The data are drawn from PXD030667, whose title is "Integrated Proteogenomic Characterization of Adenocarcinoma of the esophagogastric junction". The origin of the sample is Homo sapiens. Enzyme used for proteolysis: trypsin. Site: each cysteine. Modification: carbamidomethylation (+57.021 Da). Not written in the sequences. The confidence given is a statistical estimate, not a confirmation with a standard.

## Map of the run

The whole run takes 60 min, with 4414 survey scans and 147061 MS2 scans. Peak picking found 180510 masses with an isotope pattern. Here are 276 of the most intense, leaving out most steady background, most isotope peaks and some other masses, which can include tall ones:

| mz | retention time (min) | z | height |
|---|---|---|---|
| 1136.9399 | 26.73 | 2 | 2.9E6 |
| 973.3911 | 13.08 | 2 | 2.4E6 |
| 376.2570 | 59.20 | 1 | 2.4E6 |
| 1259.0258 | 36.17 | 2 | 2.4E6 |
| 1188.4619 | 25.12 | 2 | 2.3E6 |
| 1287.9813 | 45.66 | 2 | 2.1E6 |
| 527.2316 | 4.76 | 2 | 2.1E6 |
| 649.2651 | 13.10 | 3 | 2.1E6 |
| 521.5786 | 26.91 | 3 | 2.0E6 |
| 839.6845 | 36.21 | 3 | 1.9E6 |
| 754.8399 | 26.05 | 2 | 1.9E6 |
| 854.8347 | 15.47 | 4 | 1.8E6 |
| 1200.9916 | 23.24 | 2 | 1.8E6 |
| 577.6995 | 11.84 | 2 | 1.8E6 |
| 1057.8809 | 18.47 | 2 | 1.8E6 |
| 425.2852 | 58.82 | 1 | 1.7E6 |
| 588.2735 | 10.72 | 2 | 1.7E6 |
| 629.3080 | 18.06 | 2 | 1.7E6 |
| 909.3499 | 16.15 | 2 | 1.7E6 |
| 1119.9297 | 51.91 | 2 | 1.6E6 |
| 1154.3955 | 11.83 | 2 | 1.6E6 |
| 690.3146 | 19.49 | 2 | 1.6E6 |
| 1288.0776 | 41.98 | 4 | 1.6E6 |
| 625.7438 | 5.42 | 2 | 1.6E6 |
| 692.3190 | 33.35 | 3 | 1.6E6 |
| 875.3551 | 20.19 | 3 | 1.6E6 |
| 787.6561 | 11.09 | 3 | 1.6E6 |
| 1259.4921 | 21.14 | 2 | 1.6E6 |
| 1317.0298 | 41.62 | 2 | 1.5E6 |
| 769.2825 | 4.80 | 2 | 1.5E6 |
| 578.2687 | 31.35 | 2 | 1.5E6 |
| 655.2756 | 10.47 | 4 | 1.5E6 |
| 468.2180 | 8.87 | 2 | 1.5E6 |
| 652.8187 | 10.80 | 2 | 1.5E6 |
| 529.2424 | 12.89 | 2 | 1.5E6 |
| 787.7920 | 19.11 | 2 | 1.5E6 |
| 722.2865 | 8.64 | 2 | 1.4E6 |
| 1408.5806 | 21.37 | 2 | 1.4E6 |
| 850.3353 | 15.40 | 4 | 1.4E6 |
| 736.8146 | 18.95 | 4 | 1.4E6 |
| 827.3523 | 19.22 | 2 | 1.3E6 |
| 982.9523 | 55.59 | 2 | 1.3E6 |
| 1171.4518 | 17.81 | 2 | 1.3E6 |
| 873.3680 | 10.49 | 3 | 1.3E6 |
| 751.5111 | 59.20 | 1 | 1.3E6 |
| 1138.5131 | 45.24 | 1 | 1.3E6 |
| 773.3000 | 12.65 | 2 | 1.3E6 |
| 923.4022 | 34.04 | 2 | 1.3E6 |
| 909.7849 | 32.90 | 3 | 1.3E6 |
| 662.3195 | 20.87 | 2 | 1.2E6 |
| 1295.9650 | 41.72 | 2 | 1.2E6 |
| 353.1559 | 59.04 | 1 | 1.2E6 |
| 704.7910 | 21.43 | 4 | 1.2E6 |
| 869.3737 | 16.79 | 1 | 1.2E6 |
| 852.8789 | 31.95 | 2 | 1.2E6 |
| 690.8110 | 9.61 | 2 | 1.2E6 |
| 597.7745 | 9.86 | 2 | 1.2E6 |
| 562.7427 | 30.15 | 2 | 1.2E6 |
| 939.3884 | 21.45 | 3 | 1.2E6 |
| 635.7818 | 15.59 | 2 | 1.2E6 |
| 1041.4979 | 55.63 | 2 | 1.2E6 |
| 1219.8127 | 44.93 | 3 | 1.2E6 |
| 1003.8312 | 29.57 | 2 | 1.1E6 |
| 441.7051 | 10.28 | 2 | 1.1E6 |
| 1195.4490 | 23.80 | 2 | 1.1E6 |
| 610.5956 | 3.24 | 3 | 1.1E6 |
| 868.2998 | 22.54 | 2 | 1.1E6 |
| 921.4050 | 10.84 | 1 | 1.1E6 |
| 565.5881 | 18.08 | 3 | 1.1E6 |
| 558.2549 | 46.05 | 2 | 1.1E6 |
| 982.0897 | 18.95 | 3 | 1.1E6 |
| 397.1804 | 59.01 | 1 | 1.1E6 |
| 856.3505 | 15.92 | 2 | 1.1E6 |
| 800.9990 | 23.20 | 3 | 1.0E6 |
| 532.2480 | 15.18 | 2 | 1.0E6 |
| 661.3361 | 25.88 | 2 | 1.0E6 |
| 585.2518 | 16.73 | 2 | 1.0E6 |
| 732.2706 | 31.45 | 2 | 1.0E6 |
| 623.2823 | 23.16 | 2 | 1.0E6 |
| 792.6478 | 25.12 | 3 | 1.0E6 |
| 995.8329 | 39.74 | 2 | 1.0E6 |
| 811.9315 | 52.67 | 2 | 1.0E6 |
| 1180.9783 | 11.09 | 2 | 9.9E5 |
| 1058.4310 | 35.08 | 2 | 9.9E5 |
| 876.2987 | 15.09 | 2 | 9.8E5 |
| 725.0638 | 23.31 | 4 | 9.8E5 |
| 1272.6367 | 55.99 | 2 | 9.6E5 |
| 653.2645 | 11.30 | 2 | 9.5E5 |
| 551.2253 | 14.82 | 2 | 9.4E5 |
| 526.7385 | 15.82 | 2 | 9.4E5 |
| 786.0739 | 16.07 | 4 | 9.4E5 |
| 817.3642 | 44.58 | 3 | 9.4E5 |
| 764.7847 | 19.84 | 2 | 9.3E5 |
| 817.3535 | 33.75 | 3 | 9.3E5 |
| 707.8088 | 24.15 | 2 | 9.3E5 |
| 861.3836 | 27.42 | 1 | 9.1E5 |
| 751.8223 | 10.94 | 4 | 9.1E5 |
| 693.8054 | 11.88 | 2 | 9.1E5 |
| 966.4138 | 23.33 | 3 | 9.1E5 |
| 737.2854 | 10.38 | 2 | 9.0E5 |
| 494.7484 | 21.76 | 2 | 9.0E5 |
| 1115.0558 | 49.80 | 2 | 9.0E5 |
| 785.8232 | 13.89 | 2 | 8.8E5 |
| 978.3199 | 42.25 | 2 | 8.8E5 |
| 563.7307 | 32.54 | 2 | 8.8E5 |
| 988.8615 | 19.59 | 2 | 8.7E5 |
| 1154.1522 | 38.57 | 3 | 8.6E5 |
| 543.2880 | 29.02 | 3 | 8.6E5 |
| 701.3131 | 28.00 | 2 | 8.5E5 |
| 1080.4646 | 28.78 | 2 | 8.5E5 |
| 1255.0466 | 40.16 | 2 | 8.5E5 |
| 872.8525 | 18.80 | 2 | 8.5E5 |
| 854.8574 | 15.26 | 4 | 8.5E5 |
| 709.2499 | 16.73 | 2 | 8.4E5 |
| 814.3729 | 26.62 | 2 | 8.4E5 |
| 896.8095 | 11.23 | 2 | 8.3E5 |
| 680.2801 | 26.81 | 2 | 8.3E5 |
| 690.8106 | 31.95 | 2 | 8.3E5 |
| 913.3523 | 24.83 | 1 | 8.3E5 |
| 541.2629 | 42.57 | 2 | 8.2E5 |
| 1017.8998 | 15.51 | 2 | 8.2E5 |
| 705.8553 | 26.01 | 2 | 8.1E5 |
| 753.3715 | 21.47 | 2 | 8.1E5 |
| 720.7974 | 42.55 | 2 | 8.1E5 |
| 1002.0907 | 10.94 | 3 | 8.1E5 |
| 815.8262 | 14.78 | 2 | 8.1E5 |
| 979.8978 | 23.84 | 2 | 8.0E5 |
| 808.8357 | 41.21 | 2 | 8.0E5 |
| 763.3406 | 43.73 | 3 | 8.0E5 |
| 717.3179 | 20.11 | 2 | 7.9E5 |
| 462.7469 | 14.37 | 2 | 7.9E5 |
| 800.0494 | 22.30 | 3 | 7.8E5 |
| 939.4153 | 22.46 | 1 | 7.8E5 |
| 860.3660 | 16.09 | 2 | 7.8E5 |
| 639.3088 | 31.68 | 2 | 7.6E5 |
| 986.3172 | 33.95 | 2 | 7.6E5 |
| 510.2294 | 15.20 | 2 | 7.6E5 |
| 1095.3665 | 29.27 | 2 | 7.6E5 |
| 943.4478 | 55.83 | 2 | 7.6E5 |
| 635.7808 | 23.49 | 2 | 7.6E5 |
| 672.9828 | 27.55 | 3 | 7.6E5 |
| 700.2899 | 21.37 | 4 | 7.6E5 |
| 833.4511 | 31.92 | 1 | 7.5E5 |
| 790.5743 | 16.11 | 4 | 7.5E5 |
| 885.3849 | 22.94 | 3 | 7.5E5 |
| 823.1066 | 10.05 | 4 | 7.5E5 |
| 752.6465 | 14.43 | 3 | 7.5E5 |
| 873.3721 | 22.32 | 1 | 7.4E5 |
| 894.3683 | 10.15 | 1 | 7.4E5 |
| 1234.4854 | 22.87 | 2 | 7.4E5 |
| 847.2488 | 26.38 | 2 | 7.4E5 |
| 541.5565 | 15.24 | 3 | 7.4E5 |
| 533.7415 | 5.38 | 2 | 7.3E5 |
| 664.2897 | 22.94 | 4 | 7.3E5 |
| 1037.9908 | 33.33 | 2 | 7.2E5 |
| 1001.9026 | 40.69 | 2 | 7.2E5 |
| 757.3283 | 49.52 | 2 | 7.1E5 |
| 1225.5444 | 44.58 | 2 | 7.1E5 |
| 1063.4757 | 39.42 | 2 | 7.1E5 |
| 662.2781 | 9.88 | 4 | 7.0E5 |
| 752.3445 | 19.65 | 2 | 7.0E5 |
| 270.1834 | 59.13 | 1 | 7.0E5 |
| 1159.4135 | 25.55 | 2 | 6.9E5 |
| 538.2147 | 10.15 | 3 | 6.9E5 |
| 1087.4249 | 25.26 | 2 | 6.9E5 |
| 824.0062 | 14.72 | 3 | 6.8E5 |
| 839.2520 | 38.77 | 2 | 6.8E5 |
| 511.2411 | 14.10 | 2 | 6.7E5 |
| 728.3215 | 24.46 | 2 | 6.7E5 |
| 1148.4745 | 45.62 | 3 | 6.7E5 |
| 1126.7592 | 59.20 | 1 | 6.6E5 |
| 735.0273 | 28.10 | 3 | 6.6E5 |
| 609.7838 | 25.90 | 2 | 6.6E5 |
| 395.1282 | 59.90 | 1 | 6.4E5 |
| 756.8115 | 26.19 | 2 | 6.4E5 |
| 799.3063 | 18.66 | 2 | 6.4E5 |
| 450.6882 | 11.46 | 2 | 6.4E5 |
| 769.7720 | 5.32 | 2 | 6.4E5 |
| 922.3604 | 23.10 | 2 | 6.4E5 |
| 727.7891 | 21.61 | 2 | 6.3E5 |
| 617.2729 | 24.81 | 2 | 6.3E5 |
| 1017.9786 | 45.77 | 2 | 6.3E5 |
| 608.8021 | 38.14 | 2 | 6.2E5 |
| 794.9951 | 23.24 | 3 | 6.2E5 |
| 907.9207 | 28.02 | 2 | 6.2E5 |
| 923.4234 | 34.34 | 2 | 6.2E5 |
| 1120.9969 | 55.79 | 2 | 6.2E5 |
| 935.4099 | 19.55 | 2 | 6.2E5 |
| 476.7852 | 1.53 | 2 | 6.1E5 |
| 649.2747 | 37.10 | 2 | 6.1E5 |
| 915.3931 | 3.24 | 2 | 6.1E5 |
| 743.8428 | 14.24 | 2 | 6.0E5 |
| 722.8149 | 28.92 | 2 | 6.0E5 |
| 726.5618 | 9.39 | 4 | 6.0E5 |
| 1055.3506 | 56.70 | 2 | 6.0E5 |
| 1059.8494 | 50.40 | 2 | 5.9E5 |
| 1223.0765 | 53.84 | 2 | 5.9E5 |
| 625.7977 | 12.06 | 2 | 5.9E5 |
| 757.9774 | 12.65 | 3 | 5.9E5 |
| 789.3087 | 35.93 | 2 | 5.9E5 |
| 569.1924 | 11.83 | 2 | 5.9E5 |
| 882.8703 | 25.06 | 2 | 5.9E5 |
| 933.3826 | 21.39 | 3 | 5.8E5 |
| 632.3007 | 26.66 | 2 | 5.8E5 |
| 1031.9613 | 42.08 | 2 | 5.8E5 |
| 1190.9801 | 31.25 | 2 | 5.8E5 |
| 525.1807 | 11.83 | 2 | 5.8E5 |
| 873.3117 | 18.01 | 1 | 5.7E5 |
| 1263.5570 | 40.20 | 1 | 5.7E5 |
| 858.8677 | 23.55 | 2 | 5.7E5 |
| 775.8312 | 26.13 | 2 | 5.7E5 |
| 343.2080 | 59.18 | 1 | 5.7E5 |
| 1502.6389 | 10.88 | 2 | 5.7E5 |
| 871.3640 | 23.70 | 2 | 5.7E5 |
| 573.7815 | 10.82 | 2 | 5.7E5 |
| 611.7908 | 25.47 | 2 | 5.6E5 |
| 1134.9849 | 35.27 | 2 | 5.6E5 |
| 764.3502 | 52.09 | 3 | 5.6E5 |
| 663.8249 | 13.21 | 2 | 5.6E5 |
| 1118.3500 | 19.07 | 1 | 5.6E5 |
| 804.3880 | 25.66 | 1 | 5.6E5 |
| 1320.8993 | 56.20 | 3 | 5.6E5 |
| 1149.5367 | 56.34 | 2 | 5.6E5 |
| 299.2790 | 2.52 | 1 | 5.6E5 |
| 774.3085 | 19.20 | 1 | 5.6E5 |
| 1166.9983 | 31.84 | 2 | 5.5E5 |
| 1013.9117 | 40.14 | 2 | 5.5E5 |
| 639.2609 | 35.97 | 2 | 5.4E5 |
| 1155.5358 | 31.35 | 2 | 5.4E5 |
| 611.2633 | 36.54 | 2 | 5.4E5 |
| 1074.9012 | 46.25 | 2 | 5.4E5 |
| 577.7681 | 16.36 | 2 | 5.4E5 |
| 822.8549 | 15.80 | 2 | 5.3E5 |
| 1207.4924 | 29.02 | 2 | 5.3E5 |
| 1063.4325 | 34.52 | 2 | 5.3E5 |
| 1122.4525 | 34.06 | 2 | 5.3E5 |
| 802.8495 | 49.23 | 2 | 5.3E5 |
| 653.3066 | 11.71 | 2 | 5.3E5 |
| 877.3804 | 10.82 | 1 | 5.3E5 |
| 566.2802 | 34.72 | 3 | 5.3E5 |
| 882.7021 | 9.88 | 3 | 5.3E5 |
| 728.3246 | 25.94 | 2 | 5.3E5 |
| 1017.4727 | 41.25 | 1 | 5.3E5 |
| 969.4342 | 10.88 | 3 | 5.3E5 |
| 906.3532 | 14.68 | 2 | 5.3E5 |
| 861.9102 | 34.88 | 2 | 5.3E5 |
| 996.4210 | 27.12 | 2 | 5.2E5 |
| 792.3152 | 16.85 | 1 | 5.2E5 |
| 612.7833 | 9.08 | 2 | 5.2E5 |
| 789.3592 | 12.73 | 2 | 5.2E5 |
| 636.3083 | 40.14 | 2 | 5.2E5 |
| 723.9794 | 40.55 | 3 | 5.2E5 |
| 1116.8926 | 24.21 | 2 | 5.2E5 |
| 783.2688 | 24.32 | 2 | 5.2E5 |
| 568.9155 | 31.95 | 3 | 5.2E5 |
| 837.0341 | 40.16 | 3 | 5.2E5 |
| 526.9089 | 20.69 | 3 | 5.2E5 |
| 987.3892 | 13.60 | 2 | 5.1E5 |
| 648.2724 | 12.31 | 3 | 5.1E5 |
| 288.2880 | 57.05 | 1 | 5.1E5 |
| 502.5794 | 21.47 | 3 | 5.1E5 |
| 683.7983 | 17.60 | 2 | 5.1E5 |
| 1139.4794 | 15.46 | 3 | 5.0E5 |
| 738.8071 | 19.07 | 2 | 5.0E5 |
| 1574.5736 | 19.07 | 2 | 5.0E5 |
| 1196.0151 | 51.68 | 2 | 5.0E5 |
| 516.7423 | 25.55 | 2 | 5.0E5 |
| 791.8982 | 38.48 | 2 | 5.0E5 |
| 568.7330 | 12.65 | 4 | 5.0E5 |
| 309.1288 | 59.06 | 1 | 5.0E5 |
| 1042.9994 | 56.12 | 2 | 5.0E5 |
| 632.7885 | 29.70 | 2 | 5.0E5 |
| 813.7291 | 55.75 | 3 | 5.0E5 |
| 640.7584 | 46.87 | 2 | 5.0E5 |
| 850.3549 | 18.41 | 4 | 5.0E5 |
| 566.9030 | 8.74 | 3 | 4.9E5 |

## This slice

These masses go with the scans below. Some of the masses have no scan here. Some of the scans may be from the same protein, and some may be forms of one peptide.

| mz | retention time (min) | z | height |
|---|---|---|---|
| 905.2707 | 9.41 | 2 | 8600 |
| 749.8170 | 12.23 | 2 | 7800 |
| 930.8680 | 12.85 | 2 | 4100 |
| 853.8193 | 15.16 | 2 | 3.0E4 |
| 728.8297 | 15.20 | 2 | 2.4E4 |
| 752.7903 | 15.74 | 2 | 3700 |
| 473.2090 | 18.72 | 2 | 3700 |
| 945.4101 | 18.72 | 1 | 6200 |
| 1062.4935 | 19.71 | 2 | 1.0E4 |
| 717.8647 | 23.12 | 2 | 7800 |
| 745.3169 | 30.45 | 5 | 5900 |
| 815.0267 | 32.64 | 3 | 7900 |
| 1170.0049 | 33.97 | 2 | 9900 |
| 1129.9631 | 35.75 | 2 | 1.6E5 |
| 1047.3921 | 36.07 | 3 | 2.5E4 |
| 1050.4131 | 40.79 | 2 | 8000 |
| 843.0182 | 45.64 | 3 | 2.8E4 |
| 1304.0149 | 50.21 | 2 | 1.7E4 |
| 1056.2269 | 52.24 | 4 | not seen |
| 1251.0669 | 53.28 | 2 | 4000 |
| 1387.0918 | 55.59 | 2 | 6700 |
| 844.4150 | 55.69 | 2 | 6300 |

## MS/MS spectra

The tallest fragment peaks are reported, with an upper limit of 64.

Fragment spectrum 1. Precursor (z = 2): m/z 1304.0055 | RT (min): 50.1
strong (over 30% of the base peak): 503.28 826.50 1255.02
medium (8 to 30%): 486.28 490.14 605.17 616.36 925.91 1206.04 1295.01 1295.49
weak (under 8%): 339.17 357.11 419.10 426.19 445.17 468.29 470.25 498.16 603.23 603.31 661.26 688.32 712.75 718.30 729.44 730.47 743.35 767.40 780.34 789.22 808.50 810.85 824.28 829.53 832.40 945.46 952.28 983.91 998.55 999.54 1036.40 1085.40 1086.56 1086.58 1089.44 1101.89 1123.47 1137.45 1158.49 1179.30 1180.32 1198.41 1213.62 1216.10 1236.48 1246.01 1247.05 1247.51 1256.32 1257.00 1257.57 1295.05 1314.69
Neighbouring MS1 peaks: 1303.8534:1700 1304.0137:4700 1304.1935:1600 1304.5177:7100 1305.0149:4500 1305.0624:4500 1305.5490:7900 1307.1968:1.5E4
Proposed sequence: HGS[Phospho]GADS[Phospho]DYENTQSGDPLLGLEGK
Confidence: 85%
Competing matches: HGS[Phospho]GADSDY[Phospho]ENTQSGDPLLGLEGK 10%
Source protein: ARF GTPase-activating protein GIT1 (GIT1, Q9Y2X7)
Matched peaks, assuming the first: 503.28 [y5+] | 616.36 [y6+ +L] | 729.44 [y7+ +L] | 826.50 [y8+ +P] | 998.55 [y10+ +GD] | 1213.62 [y12+ +QS] | 1314.69 [y13+ +T] | 1123.47 [y21++] | 419.10 [b4+] | 490.14 [b5+ +A] | 605.17 [b6+ +D] | 1179.30 [b10+] | 808.50 [y8-H2O+] | 789.22 [b8-H3PO4+] | 952.28 [b9-H3PO4+] | 712.75 [b13-H3PO4++] | 1255.02 [precursor-H3PO4++] | 1295.01 [precursor-H2O++] | 1295.49 [precursor-NH3++]

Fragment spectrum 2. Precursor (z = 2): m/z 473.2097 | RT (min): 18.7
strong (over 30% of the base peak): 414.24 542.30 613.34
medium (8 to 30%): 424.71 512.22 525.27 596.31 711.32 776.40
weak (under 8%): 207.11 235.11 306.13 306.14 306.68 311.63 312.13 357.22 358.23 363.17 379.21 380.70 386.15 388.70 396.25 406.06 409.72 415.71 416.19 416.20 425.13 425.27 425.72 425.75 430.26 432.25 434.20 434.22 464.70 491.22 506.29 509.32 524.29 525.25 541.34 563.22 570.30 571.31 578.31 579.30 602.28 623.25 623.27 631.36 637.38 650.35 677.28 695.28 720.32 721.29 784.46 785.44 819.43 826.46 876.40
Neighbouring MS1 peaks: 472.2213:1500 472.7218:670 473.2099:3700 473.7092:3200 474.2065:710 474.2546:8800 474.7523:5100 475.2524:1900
Proposed sequence: AYAQGIS[Phospho]R
Confidence: 99%
Source protein: Citrate synthase, mitochondrial (CS, O75390)
Matched peaks: 512.22 [y4+] | 711.32 [y6+ +AQ] | 235.11 [b2+ +AY] | 306.14 [b3+ +A] | 434.20 [b4+ +Q] | 491.22 [b5+ +G] | 414.24 [y4-H3PO4+] | 542.30 [y5-H3PO4+] | 623.25 [y5-NH3+] | 311.63 [y5-H2O++] | 312.13 [y5-NH3++] | 613.34 [y6-H3PO4+] | 776.40 [y7-H3PO4+] | 388.70 [y7-H3PO4++] | 416.19 [b4-H2O+] | 207.11 [a2+] | 464.70 [precursor-NH3++] | 363.17 [internal YAQ]

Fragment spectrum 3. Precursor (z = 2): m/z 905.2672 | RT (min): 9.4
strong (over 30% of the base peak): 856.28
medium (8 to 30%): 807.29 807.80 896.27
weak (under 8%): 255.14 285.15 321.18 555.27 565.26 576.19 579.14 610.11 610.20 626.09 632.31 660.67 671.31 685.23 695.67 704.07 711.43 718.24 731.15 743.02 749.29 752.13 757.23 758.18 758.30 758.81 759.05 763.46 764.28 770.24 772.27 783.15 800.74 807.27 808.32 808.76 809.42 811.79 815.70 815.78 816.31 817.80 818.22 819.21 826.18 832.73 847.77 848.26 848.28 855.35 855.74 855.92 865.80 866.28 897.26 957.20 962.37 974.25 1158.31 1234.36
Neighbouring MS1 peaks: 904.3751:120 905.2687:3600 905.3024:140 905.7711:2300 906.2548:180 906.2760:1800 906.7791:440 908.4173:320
Proposed sequence: no peptide assigned

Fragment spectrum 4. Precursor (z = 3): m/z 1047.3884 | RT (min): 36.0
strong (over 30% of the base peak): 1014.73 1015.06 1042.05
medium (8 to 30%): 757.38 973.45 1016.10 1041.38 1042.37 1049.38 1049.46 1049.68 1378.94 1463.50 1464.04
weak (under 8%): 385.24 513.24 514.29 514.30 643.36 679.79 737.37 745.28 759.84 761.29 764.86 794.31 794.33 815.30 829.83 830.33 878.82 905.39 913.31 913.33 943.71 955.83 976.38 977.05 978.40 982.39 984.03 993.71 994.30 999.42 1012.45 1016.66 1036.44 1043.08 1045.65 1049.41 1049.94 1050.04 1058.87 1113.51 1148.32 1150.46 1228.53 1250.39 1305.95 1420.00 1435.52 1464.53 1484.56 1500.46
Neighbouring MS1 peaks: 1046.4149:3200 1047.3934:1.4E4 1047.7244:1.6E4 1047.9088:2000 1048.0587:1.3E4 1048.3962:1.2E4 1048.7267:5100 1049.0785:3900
Proposed sequence: SQSDLDDQHDYDS[Phospho]VAS[Phospho]DEDTDQEPLR
Confidence: 35%
Competing matches: S[Phospho]QSDLDDQHDYDSVAS[Phospho]DEDTDQEPLR 30%; SQS[Phospho]DLDDQHDYDSVAS[Phospho]DEDTDQEPLR 10%; none of these 25%
Source protein: ARF GTPase-activating protein GIT1 (GIT1, Q9Y2X7), if the peptide is right
Matched peaks, assuming the first: 514.30 [y4+] | 757.38 [y6+ +DQ] | 973.45 [y8+ +DT] | 761.29 [b7+] | 878.82 [b15++] | 794.31 [b14-H3PO4++] | 829.83 [b15-H3PO4++] | 913.33 [b16-H3PO4++] | 1014.73 [precursor-H3PO4+++] | 1041.38 [precursor-H2O+++] | 830.33 [b15-H3PO4++ 13C] | 1015.06 [precursor-H3PO4+++ 13C]

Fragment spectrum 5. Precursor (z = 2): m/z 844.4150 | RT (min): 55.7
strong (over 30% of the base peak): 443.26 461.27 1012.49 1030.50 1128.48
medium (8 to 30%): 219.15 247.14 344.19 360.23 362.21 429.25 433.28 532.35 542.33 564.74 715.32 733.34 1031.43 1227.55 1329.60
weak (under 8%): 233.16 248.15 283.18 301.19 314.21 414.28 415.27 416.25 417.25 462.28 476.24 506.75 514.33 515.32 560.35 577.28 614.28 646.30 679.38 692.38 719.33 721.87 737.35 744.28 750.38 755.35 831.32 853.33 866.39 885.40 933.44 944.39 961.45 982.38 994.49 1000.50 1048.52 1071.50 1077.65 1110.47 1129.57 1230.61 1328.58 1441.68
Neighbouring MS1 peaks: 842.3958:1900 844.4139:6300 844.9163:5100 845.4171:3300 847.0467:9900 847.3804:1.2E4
Proposed sequence: VFLTVPSLSS[Phospho]TAEEK
Confidence: 90%
Source protein: Laminin subunit alpha-4 (LAMA4, Q16363)
Matched peaks: 476.24 [y4+] | 577.28 [y5+ +T] | 744.28 [y6+ +S[Phospho]] | 831.32 [y7+ +S] | 944.39 [y8+ +L] | 1031.43 [y9+ +S] | 1128.48 [y10+ +P] | 564.74 [y10++] | 1227.55 [y11+ +V] | 614.28 [y11++] | 1328.58 [y12+ +T] | 1441.68 [y13+ +L] | 247.14 [b2+ +VF] | 360.23 [b3+ +L] | 461.27 [b4+ +T] | 560.35 [b5+ +V] | 646.30 [y6-H3PO4+] | 733.34 [y7-H3PO4+] | 933.44 [y9-H3PO4+] | 1030.50 [y10-H3PO4+] | 1110.47 [y10-H2O+] | 1129.57 [y11-H3PO4+] | 1230.61 [y12-H3PO4+] | 443.26 [b4-H2O+] | 542.33 [b5-H2O+] | 219.15 [a2+] | 433.28 [a4+] | 532.35 [a5+] | 314.21 [internal LTV] | 344.19 [internal FLT-H2O] | 362.21 [internal FLT]

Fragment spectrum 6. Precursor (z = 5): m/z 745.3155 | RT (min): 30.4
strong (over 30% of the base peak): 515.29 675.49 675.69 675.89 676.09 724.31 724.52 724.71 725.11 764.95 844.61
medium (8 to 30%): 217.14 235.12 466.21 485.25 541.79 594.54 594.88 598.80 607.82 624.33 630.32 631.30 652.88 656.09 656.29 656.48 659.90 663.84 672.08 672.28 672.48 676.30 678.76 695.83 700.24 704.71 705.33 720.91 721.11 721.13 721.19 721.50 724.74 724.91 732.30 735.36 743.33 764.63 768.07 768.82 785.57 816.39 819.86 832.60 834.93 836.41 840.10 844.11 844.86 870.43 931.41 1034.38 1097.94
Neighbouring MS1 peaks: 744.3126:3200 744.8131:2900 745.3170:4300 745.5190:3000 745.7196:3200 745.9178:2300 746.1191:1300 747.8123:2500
Proposed sequence: unidentified

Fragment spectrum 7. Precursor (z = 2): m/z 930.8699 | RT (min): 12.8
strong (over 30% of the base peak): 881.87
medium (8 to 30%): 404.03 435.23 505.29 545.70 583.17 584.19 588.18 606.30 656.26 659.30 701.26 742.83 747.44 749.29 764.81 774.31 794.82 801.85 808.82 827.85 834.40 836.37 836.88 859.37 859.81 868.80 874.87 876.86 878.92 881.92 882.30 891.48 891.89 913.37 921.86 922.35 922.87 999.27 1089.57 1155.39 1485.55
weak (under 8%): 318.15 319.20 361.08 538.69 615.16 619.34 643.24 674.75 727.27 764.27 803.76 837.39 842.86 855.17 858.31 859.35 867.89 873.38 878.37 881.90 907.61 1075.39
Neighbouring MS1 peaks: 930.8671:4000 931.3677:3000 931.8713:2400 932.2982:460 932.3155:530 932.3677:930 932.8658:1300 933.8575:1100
Proposed sequence: GSEGDCS[Phospho]PEDKNSVTAK
Confidence: 90%
Source protein: G patch domain-containing protein 8 (GPATCH8, Q9UKJ3)
Matched peaks: 319.20 [y3+ +TAK] | 505.29 [y5+ +SV] | 619.34 [y6+ +N] | 747.44 [y7+ +K] | 999.27 [b9+] | 659.30 [y12-H3PO4++] | 808.82 [b16-H3PO4++] | 881.87 [precursor-H3PO4++] | 921.86 [precursor-H2O++] | 922.35 [precursor-NH3++]

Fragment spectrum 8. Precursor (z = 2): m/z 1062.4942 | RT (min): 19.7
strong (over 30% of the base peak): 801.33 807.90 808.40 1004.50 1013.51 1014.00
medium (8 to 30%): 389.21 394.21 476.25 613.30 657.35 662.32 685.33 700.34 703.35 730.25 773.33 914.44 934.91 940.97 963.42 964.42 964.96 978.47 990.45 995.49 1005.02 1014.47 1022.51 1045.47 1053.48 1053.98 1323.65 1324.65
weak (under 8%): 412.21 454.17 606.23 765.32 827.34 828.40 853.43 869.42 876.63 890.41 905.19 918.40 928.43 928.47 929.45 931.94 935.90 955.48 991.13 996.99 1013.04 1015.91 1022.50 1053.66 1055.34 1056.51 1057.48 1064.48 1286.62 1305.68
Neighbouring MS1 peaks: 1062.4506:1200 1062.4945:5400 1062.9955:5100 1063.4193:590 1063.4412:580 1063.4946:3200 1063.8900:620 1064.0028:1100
Proposed sequence: VVGSS[Phospho]PGHPAVQVESHSGGQK
Confidence: 80%
Competing matches: VVGS[Phospho]SPGHPAVQVESHSGGQK 20%
Source protein: BRD4-interacting chromatin-remodeling complex-associated protein-like (BICRAL, Q6AI39)
Matched peaks, assuming the first: 389.21 [y4+] | 476.25 [y5+ +S] | 613.30 [y6+ +H] | 700.34 [y7+ +S] | 928.47 [y9+ +VE] | 1056.51 [y10+ +Q] | 1323.65 [y13+ +PAV] | 662.32 [y13++] | 807.90 [y16++ +PGH] | 934.91 [y18++ +SS[Phospho]] | 963.42 [y19++ +G] | 801.33 [b8+] | 1305.68 [y13-H2O+] | 914.44 [y19-H3PO4++] | 412.21 [b5-H3PO4+] | 703.35 [b8-H3PO4+] | 773.33 [a8+] | 1013.51 [precursor-H3PO4++] | 1053.48 [precursor-H2O++] | 1053.98 [precursor-NH3++] | 808.40 [y16++ 13C] | 1014.00 [precursor-H3PO4++ 13C] | 1324.65 [y13+ 13C]

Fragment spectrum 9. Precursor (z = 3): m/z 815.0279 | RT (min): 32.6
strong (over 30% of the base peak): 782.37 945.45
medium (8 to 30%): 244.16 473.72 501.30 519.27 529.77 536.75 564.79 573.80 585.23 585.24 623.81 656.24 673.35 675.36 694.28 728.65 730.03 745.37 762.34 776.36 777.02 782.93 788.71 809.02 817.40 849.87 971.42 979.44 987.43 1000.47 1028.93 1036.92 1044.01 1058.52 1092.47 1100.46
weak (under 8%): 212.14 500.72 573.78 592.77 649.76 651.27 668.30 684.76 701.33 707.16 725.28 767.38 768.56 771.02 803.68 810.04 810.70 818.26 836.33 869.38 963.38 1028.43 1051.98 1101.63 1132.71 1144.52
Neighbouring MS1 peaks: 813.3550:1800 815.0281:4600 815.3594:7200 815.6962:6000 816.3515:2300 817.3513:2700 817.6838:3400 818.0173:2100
Proposed sequence: SATKDELAELSEAES[Phospho]EGDEKPK
Confidence: 90%
Competing matches: SATKDELAELS[Phospho]EAESEGDEKPK 5%
Source protein: Chromodomain-helicase-DNA-binding protein 9 (CHD9, Q3L8U1)
Matched peaks, assuming the first: 244.16 [y2+ +PK] | 501.30 [y4+ +EK] | 673.35 [y6+ +GD] | 585.24 [y10++] | 649.76 [y11++ +E] | 849.87 [y15++] | 1028.43 [y18++ +DEL] | 1092.47 [y19++ +K] | 762.34 [y20+++ +T] | 745.37 [b7+] | 945.45 [b9+ +AE] | 1058.52 [b10+ +L] | 529.77 [b10++] | 1100.46 [b20++] | 1000.47 [y9-H3PO4+] | 684.76 [y12-NH3++] | 979.44 [y18-H3PO4++] | 963.38 [b18-NH3++] | 987.43 [b19-H3PO4++] | 782.37 [precursor-H3PO4+++] | 809.02 [precursor-H2O+++] | 1028.93 [y18++ 13C]

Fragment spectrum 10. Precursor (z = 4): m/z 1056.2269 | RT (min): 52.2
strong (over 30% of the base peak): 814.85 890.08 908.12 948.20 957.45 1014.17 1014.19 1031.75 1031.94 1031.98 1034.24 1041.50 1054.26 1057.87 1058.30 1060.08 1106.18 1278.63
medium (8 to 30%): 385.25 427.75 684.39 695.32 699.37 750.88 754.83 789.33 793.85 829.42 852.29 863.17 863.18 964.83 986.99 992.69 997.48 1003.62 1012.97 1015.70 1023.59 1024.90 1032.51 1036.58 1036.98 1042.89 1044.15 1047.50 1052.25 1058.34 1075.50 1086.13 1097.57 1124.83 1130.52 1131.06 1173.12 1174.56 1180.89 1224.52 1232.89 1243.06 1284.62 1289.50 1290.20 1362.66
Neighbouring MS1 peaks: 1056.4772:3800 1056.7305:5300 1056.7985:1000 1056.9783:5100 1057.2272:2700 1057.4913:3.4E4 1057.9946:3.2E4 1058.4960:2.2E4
Proposed sequence: no confident match

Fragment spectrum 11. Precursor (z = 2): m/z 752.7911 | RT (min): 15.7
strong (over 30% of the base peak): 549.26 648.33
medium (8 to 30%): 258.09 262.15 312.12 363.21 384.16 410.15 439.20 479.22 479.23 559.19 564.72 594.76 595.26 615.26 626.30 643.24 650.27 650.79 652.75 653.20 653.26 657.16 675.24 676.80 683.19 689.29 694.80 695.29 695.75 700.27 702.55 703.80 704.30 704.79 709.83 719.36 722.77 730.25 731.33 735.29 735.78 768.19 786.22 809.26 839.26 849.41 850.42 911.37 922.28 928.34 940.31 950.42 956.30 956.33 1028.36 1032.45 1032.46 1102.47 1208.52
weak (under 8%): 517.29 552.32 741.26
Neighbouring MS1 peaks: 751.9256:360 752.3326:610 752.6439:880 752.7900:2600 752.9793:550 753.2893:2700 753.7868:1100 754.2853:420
Proposed sequence: AESSS[Phospho]DEAVADTSR
Confidence: 75%
Competing matches: AESS[Phospho]SDEAVADTSR 15%; AES[Phospho]SSDEAVADTSR 5%
Source protein: Laminin subunit alpha-4 (LAMA4, Q16363)
Matched peaks, assuming the first: 262.15 [y2+ +SR] | 549.26 [y5+ +ADT] | 648.33 [y6+ +V] | 719.36 [y7+ +A] | 652.75 [y12++] | 786.22 [b7+] | 1032.46 [y10-H3PO4+] | 559.19 [b6-H3PO4+] | 703.80 [precursor-H3PO4++] | 704.30 [precursor-H3PO4++ 13C]

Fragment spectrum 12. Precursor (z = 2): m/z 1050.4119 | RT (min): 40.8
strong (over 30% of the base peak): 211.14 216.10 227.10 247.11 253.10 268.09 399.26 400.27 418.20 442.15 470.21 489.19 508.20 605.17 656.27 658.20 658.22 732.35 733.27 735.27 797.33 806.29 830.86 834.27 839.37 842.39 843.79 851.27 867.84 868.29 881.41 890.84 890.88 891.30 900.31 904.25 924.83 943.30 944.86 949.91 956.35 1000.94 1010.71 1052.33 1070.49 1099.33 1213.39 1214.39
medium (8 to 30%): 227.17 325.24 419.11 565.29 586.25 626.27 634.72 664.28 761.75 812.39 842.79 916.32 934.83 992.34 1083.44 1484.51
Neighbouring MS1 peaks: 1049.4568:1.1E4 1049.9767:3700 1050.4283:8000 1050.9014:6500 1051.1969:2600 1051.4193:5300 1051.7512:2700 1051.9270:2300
Proposed sequence: HGS[Phospho]GADSDYENTQSGDPLLG
Confidence: 25%
Competing matches: HGSGADSDY[Phospho]ENTQSGDPLLG 25%; none of these 50%
Source protein: ARF GTPase-activating protein GIT1 (GIT1, Q9Y2X7), if the peptide is right
Matched peaks, assuming the first: 399.26 [y4+] | 419.11 [b4+] | 605.17 [b6+ +AD] | 1099.33 [b10+] | 1213.39 [b11+ +N] | 851.27 [b16++] | 956.35 [b18++ +PL] | 842.79 [b16-NH3++] | 891.30 [b17-NH3++] | 1214.39 [b11+ 13C]

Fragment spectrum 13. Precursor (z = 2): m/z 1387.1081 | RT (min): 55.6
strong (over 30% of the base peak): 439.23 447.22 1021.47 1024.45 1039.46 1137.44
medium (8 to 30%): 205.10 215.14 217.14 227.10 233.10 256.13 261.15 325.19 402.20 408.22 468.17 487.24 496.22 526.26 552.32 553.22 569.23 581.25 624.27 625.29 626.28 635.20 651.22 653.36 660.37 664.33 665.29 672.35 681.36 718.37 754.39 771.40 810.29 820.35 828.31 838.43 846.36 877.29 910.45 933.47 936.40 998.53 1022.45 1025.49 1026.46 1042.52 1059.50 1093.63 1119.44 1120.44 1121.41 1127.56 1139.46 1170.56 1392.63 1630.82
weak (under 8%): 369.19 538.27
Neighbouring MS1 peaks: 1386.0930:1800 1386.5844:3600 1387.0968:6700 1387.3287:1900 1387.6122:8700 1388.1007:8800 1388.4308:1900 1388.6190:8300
Proposed sequence: TLMTPVQNLEQSYMPPDSSS[Phospho]PENK
Confidence: 75%
Competing matches: TLMTPVQNLEQSYMPPDSS[Phospho]SPENK 10%; TLMTPVQNLEQSYMPPDS[Phospho]SSPENK 5%
Source protein: Interleukin-1 receptor-associated kinase 4 (IRAK4, Q9NWZ3)
Matched peaks, assuming the first: 261.15 [y2+ +NK] | 487.24 [y4+ +PE] | 828.31 [y7+ +SSS[Phospho]] | 1137.44 [y10+ +PPD] | 215.14 [b2+ +TL] | 447.22 [b4+ +MT] | 771.40 [b7+ +PVQ] | 998.53 [b9+ +NL] | 1127.56 [b10+ +E] | 810.29 [y7-H2O+] | 1039.46 [y10-H3PO4+] | 1119.44 [y10-H2O+] | 526.26 [b5-H2O+] | 754.39 [b7-NH3+]

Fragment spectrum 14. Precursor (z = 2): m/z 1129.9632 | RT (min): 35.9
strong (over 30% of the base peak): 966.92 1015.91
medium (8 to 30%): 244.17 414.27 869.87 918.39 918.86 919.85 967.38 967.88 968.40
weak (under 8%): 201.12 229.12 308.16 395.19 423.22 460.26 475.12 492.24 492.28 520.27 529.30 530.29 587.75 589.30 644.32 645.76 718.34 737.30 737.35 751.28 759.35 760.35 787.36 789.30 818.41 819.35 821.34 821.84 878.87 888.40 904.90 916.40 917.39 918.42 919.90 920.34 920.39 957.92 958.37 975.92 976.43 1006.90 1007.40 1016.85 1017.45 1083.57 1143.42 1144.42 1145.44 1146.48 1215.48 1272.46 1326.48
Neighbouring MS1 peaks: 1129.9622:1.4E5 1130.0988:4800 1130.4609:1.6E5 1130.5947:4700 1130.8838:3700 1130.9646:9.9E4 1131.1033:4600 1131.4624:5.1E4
Proposed sequence: EVPPPPAEES[Phospho]EEEDDDGLPK
Confidence: 99%
Source protein: Anthrax toxin receptor 1 (ANTXR1, Q9H6X2)
Matched peaks: 244.17 [y2+ +PK] | 414.27 [y4+ +GL] | 529.30 [y5+ +D] | 644.32 [y6+ +D] | 759.35 [y7+ +D] | 888.40 [y8+ +E] | 1146.48 [y10+ +EE] | 918.86 [y16++] | 967.38 [y17++ +P] | 1015.91 [y18++ +P] | 229.12 [b2+ +EV] | 423.22 [b4+ +PP] | 520.27 [b5+ +P] | 737.30 [y13-H3PO4++] | 821.34 [y15-H3PO4++] | 869.87 [y16-H3PO4++] | 918.39 [y17-H3PO4++] | 958.37 [y17-H2O++] | 966.92 [y18-H3PO4++] | 1006.90 [y18-H2O++] | 1007.40 [y18-NH3++] | 308.16 [b3-H2O+] | 201.12 [a2+] | 492.28 [a5+] | 395.19 [internal PPAE] | 460.26 [internal PPPPA] | 589.30 [internal PPPPAE] | 967.88 [y17++ 13C]

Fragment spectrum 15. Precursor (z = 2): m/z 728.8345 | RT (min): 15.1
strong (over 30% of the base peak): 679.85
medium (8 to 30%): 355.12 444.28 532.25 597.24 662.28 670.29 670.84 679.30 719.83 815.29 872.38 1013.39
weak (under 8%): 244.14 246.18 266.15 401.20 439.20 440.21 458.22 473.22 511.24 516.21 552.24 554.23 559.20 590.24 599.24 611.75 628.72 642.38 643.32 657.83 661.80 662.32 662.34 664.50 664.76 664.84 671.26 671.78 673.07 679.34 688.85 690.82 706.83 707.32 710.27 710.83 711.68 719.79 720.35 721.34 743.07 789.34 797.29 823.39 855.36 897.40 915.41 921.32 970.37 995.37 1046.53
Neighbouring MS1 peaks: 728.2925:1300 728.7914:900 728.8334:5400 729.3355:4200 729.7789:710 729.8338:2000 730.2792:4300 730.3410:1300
Proposed sequence: RSS[Phospho]TSSEPTPTVK
Confidence: 45%
Competing matches: RS[Phospho]STSSEPTPTVK 20%; RSSTS[Phospho]SEPTPTVK 15%; RSST[Phospho]SSEPTPTVK 5%; none of these 15%
Source protein: Cytospin-A (SPECC1L, Q69YQ0)
Matched peaks, assuming the first: 246.18 [y2+ +VK] | 444.28 [y4+ +PT] | 642.38 [y6+ +PT] | 1046.53 [y10+] | 244.14 [b2+ +RS] | 815.29 [b7+] | 1013.39 [b9+ +PT] | 797.29 [b7-H2O+] | 915.41 [b9-H3PO4+] | 995.37 [b9-H2O+] | 458.22 [b9-H3PO4++] | 597.24 [b11-H2O++] | 679.85 [precursor-H3PO4++] | 719.83 [precursor-H2O++]

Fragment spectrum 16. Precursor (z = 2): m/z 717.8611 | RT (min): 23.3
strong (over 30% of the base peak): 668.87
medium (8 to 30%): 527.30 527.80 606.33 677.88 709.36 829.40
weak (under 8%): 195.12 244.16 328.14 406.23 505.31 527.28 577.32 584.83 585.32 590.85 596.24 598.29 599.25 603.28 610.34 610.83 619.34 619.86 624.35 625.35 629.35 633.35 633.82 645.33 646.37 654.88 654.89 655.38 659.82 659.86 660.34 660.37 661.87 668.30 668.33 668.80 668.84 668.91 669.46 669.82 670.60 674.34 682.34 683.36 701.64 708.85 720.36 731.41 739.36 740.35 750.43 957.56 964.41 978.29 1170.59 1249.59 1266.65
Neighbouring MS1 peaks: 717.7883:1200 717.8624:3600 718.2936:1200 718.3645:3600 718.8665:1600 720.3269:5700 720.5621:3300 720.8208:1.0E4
Proposed sequence: APPPSRPPPRPS[Phospho]V
Confidence: 90%
Source protein: Anthrax toxin receptor 1 (ANTXR1, Q9H6X2)
Matched peaks: 829.40 [y7+] | 633.82 [y11++] | 682.34 [y12++ +P] | 606.33 [b6+] | 527.30 [b10++] | 731.41 [y7-H3PO4+] | 1249.59 [y11-NH3+] | 584.83 [y11-H3PO4++] | 633.35 [y12-H3PO4++] | 610.34 [b12-H3PO4++] | 668.87 [precursor-H3PO4++] | 709.36 [precursor-NH3++] | 527.80 [b10++ 13C]

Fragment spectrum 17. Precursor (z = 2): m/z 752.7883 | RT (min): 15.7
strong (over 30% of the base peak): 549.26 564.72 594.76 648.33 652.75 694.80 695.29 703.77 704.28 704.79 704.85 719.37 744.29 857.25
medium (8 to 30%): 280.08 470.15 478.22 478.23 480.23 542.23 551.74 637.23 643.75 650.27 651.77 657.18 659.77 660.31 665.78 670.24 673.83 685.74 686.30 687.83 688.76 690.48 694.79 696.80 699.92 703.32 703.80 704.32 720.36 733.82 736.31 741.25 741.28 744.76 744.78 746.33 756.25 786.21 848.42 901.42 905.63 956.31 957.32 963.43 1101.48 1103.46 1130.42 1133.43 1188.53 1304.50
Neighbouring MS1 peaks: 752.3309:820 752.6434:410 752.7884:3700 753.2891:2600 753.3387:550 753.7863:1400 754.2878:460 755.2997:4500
Proposed sequence: AESSS[Phospho]DEAVADTSR
Confidence: 70%
Competing matches: AESS[Phospho]SDEAVADTSR 20%; AES[Phospho]SSDEAVADTSR 10%
Source protein: Laminin subunit alpha-4 (LAMA4, Q16363)
Matched peaks, assuming the first: 478.23 [y4+] | 549.26 [y5+ +A] | 648.33 [y6+ +V] | 719.37 [y7+ +A] | 848.42 [y8+ +E] | 963.43 [y9+ +D] | 1130.42 [y10+ +S[Phospho]] | 1304.50 [y12+ +SS] | 652.75 [y12++] | 657.18 [b6+] | 786.21 [b7+ +E] | 857.25 [b8+ +A] | 956.31 [b9+ +V] | 643.75 [y12-H2O++] | 703.80 [precursor-H3PO4++] | 744.29 [precursor-NH3++] | 957.32 [b9+ 13C]

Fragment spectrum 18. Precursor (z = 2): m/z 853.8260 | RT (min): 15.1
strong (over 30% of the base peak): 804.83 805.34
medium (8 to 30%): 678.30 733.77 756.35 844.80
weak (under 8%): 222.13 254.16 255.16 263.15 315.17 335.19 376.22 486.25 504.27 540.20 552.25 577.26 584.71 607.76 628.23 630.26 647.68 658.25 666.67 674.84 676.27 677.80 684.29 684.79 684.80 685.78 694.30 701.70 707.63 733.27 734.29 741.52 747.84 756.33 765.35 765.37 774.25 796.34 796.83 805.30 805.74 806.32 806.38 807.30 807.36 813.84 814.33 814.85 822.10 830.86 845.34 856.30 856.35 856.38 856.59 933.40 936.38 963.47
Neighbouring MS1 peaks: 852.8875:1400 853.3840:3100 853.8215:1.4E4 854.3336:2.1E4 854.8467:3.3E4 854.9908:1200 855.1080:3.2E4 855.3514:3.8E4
Proposed sequence: [Gln->pyro-Glu]-QEPGGSHGS[Phospho]ETEDTGR
Confidence: 95%
Source protein: G patch domain-containing protein 8 (GPATCH8, Q9UKJ3)
Matched peaks: 577.26 [y5+] | 678.30 [y6+ +T] | 807.36 [y7+ +E] | 584.71 [y10++ +HGS[Phospho]] | 628.23 [y11++ +S] | 733.77 [y14++ +PGG] | 676.27 [b7+] | 315.17 [y3-H2O+] | 933.40 [y9-H3PO4+] | 607.76 [y12-H3PO4++] | 684.79 [y14-H3PO4++] | 658.25 [b7-H2O+] | 804.83 [precursor-H3PO4++] | 844.80 [precursor-H2O++]

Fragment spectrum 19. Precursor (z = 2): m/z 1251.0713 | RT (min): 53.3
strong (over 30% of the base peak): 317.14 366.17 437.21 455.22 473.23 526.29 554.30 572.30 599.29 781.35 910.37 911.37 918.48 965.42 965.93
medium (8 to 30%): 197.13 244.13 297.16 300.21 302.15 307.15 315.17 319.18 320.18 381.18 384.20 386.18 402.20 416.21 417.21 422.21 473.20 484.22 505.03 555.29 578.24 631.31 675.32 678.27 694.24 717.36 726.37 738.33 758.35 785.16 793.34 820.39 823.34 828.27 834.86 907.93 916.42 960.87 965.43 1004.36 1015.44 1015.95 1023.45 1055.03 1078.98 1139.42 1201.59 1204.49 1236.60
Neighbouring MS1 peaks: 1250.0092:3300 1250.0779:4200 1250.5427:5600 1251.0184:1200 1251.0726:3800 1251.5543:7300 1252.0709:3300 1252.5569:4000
Proposed sequence: GVSASAVPFTPSS[Phospho]PLLSCSQEGSR
Confidence: 55%
Competing matches: GVSASAVPFT[Phospho]PSSPLLSCSQEGSR 20%; GVSASAVPFTPS[Phospho]SPLLSCSQEGSR 15%
Source protein: ARF GTPase-activating protein GIT1 (GIT1, Q9Y2X7)
Matched peaks, assuming the first: 319.18 [y3+ +GSR] | 823.34 [y7+] | 910.37 [y8+ +S] | 1023.45 [y9+ +L] | 965.43 [y17++] | 244.13 [b3+ +GVS] | 315.17 [b4+ +A] | 402.20 [b5+ +S] | 473.23 [b6+ +A] | 572.30 [b7+ +V] | 834.86 [y15-NH3++] | 916.42 [y17-H3PO4++] | 455.22 [b6-H2O+] | 554.30 [b7-H2O+] | 317.14 [internal SASA]

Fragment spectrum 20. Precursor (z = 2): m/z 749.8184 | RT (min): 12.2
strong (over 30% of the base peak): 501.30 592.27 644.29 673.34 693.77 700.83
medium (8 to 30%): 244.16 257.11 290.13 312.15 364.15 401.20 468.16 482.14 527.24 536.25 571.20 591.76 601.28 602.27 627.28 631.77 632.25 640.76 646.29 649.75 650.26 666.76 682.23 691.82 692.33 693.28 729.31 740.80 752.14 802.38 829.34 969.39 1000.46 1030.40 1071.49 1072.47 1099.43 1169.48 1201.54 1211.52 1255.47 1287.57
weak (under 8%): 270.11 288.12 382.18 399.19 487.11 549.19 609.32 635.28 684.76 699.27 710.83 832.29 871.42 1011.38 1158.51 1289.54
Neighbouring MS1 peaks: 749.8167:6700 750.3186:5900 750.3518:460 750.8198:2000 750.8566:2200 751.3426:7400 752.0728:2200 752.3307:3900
Relative to scan 9, the neutral mass is about 944.44 Da lighter. The peaks in common include that scan's y2+, y4+, y6+ and y11++.
Proposed sequence: LSEAES[Phospho]EGDEKPK
Confidence: 99%
Source protein: Chromodomain-helicase-DNA-binding protein 9 (CHD9, Q3L8U1)
Matched peaks: 244.16 [y2+ +PK] | 501.30 [y4+ +EK] | 673.34 [y6+ +GD] | 802.38 [y7+ +E] | 969.39 [y8+ +S[Phospho]] | 1169.48 [y10+ +AE] | 649.75 [y11++ +E] | 693.28 [y12++ +S] | 401.20 [b4+] | 1255.47 [b11+] | 871.42 [y8-H3PO4+] | 1000.46 [y9-H3PO4+] | 1071.49 [y10-H3PO4+] | 536.25 [y10-H3PO4++] | 640.76 [y11-H2O++] | 1287.57 [y12-H3PO4+] | 644.29 [y12-H3PO4++] | 684.76 [y12-NH3++] | 312.15 [b3-H2O+] | 700.83 [precursor-H3PO4++] | 740.80 [precursor-H2O++] | 288.12 [internal SEA]

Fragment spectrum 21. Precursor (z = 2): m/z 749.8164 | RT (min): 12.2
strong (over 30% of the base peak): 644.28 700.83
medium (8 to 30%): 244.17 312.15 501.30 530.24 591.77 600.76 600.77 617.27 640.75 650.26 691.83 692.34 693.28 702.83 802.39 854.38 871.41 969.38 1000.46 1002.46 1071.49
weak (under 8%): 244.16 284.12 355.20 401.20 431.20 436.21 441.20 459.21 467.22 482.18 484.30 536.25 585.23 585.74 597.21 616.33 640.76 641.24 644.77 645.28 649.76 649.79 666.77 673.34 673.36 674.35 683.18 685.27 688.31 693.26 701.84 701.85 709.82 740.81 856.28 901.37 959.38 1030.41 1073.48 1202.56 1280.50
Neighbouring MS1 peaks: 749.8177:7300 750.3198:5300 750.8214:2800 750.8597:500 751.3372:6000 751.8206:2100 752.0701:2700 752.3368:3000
Same precursor as scan 20 and at about the same time. Shared peaks include scan 20's b4+, y2+, y4+, y7+, y8+, y11++ and y12++.
Proposed sequence: LSEAES[Phospho]EGDEKPK
Confidence: 99%
Source protein: Chromodomain-helicase-DNA-binding protein 9 (CHD9, Q3L8U1)
Matched peaks: 244.17 [y2+ +PK] | 501.30 [y4+ +EK] | 616.33 [y5+ +D] | 673.36 [y6+ +G] | 802.39 [y7+ +E] | 969.38 [y8+ +S[Phospho]] | 585.23 [y10++ +AE] | 649.76 [y11++ +E] | 693.28 [y12++ +S] | 401.20 [b4+] | 530.24 [b5+ +E] | 871.41 [y8-H3PO4+] | 436.21 [y8-H3PO4++] | 1000.46 [y9-H3PO4+] | 1071.49 [y10-H3PO4+] | 536.25 [y10-H3PO4++] | 1280.50 [y11-H2O+] | 600.77 [y11-H3PO4++] | 640.76 [y11-H2O++] | 641.24 [y11-NH3++] | 644.28 [y12-H3PO4++] | 312.15 [b3-H2O+] | 700.83 [precursor-H3PO4++] | 740.81 [precursor-H2O++] | 585.74 [y10++ 13C]

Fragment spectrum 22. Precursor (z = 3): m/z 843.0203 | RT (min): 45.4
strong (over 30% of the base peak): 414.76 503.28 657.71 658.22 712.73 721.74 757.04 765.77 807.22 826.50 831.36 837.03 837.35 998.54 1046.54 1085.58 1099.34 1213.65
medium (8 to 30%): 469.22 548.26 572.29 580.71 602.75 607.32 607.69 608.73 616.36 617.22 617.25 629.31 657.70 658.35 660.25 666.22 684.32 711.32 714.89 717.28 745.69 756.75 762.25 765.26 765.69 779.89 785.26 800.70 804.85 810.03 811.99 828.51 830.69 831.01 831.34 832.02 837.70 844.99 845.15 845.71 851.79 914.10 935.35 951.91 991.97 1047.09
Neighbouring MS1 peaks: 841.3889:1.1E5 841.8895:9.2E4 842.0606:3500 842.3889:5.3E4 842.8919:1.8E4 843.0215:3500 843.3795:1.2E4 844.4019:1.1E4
Proposed sequence: HGSGADS[Phospho]DYENTQSGDPLLGLEGK
Confidence: 35%
Competing matches: HGS[Phospho]GADSDYENTQSGDPLLGLEGK 35%; HGSGADSDY[Phospho]ENTQSGDPLLGLEGK 15%
Source protein: ARF GTPase-activating protein GIT1 (GIT1, Q9Y2X7)
Matched peaks, assuming the first: 503.28 [y5+] | 616.36 [y6+ +L] | 826.50 [y8+ +PL] | 998.54 [y10+ +GD] | 1085.58 [y11+ +S] | 1213.65 [y12+ +Q] | 607.32 [y12++] | 807.22 [b8+] | 1099.34 [b10+ +YE] | 657.71 [b12++ +NT] | 721.74 [b13++ +Q] | 765.26 [b14++ +S] | 608.73 [b12-H3PO4++] | 712.73 [b13-H2O++] | 756.75 [b14-NH3++] | 785.26 [b15-NH3++] | 837.03 [precursor-H2O+++] | 837.35 [precursor-NH3+++] | 658.22 [b12++ 13C]

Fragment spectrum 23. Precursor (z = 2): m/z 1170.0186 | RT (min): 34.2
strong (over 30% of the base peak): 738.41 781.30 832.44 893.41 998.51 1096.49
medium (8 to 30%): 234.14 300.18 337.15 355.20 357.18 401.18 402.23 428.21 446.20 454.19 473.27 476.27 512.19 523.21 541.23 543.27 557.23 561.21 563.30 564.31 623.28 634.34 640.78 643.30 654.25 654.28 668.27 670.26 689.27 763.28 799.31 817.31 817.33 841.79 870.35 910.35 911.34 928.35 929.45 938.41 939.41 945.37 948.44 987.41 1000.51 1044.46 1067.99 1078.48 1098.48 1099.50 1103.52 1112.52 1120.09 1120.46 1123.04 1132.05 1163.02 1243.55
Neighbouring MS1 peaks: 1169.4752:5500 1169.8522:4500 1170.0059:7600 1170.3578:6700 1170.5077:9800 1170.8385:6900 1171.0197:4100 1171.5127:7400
Proposed sequence: unidentified

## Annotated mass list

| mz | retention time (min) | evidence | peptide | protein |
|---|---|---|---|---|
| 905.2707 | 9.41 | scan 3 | unknown | - |
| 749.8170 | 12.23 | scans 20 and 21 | LSEAES[Phospho]EGDEKPK | CHD9 |
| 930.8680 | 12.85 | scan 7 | GSEGDCS[Phospho]PEDKNSVTAK | GPATCH8 |
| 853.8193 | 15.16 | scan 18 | [Gln->pyro-Glu]-QEPGGSHGS[Phospho]ETEDTGR | GPATCH8 |
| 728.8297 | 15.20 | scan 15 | RSS[Phospho]TSSEPTPTVK (site uncertain) | SPECC1L |
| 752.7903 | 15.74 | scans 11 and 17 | AESSS[Phospho]DEAVADTSR (site uncertain) | LAMA4 |
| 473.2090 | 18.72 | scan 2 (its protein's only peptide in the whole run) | AYAQGIS[Phospho]R | CS (rests on one peptide) |
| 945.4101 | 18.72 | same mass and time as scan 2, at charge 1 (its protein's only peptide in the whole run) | AYAQGIS[Phospho]R | CS (rests on one peptide) |
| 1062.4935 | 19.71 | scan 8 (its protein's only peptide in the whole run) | VVGSS[Phospho]PGHPAVQVESHSGGQK (site uncertain) | BICRAL (rests on one peptide) |
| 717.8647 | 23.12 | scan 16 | APPPSRPPPRPS[Phospho]V | ANTXR1 |
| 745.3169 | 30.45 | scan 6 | unknown | - |
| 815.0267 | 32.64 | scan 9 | SATKDELAELSEAES[Phospho]EGDEKPK (site uncertain) | CHD9 |
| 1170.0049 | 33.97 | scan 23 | unknown | - |
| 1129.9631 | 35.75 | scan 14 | EVPPPPAEES[Phospho]EEEDDDGLPK | ANTXR1 |
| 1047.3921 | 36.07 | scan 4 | SQSDLDDQHDYDS[Phospho]VAS[Phospho]DEDTDQEPLR (only a guess) | GIT1, if the peptide is right |
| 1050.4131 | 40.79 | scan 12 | HGS[Phospho]GADSDYENTQSGDPLLG (only a guess) | GIT1, if the peptide is right |
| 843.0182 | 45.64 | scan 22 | HGSGADS[Phospho]DYENTQSGDPLLGLEGK (site uncertain) | GIT1 |
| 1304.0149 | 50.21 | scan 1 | HGS[Phospho]GADS[Phospho]DYENTQSGDPLLGLEGK (site uncertain) | GIT1 |
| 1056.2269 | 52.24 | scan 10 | unknown | - |
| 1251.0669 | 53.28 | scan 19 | GVSASAVPFTPSS[Phospho]PLLSCSQEGSR (site uncertain) | GIT1 |
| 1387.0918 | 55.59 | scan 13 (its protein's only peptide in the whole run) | TLMTPVQNLEQSYMPPDSSS[Phospho]PENK (site uncertain) | IRAK4 (rests on one peptide) |
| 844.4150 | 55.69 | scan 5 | VFLTVPSLSS[Phospho]TAEEK | LAMA4 |

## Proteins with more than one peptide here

- Scans 1, 19 and 22: 2 peptides of ARF GTPase-activating protein GIT1 (GIT1, Q9Y2X7). These scans cover residues 559-582 and 590-613 of its 761 residues. Scans 4 and 12 may belong here too.
- Scans 5, 11 and 17: 2 peptides of Laminin subunit alpha-4 (LAMA4, Q16363). These scans cover residues 683-696 and 945-959 of its 1823 residues.
- Scans 7 and 18: 2 peptides of G patch domain-containing protein 8 (GPATCH8, Q9UKJ3). These scans cover residues 645-660 and 1075-1091 of its 1502 residues.
- Scans 9, 20 and 21: 2 peptides of Chromodomain-helicase-DNA-binding protein 9 (CHD9, Q3L8U1). These scans cover residues 1458-1479 of its 2897 residues.
- Scans 14 and 16: 2 peptides of Anthrax toxin receptor 1 (ANTXR1, Q9H6X2). These scans cover residues 353-372 and 552-564 of its 564 residues.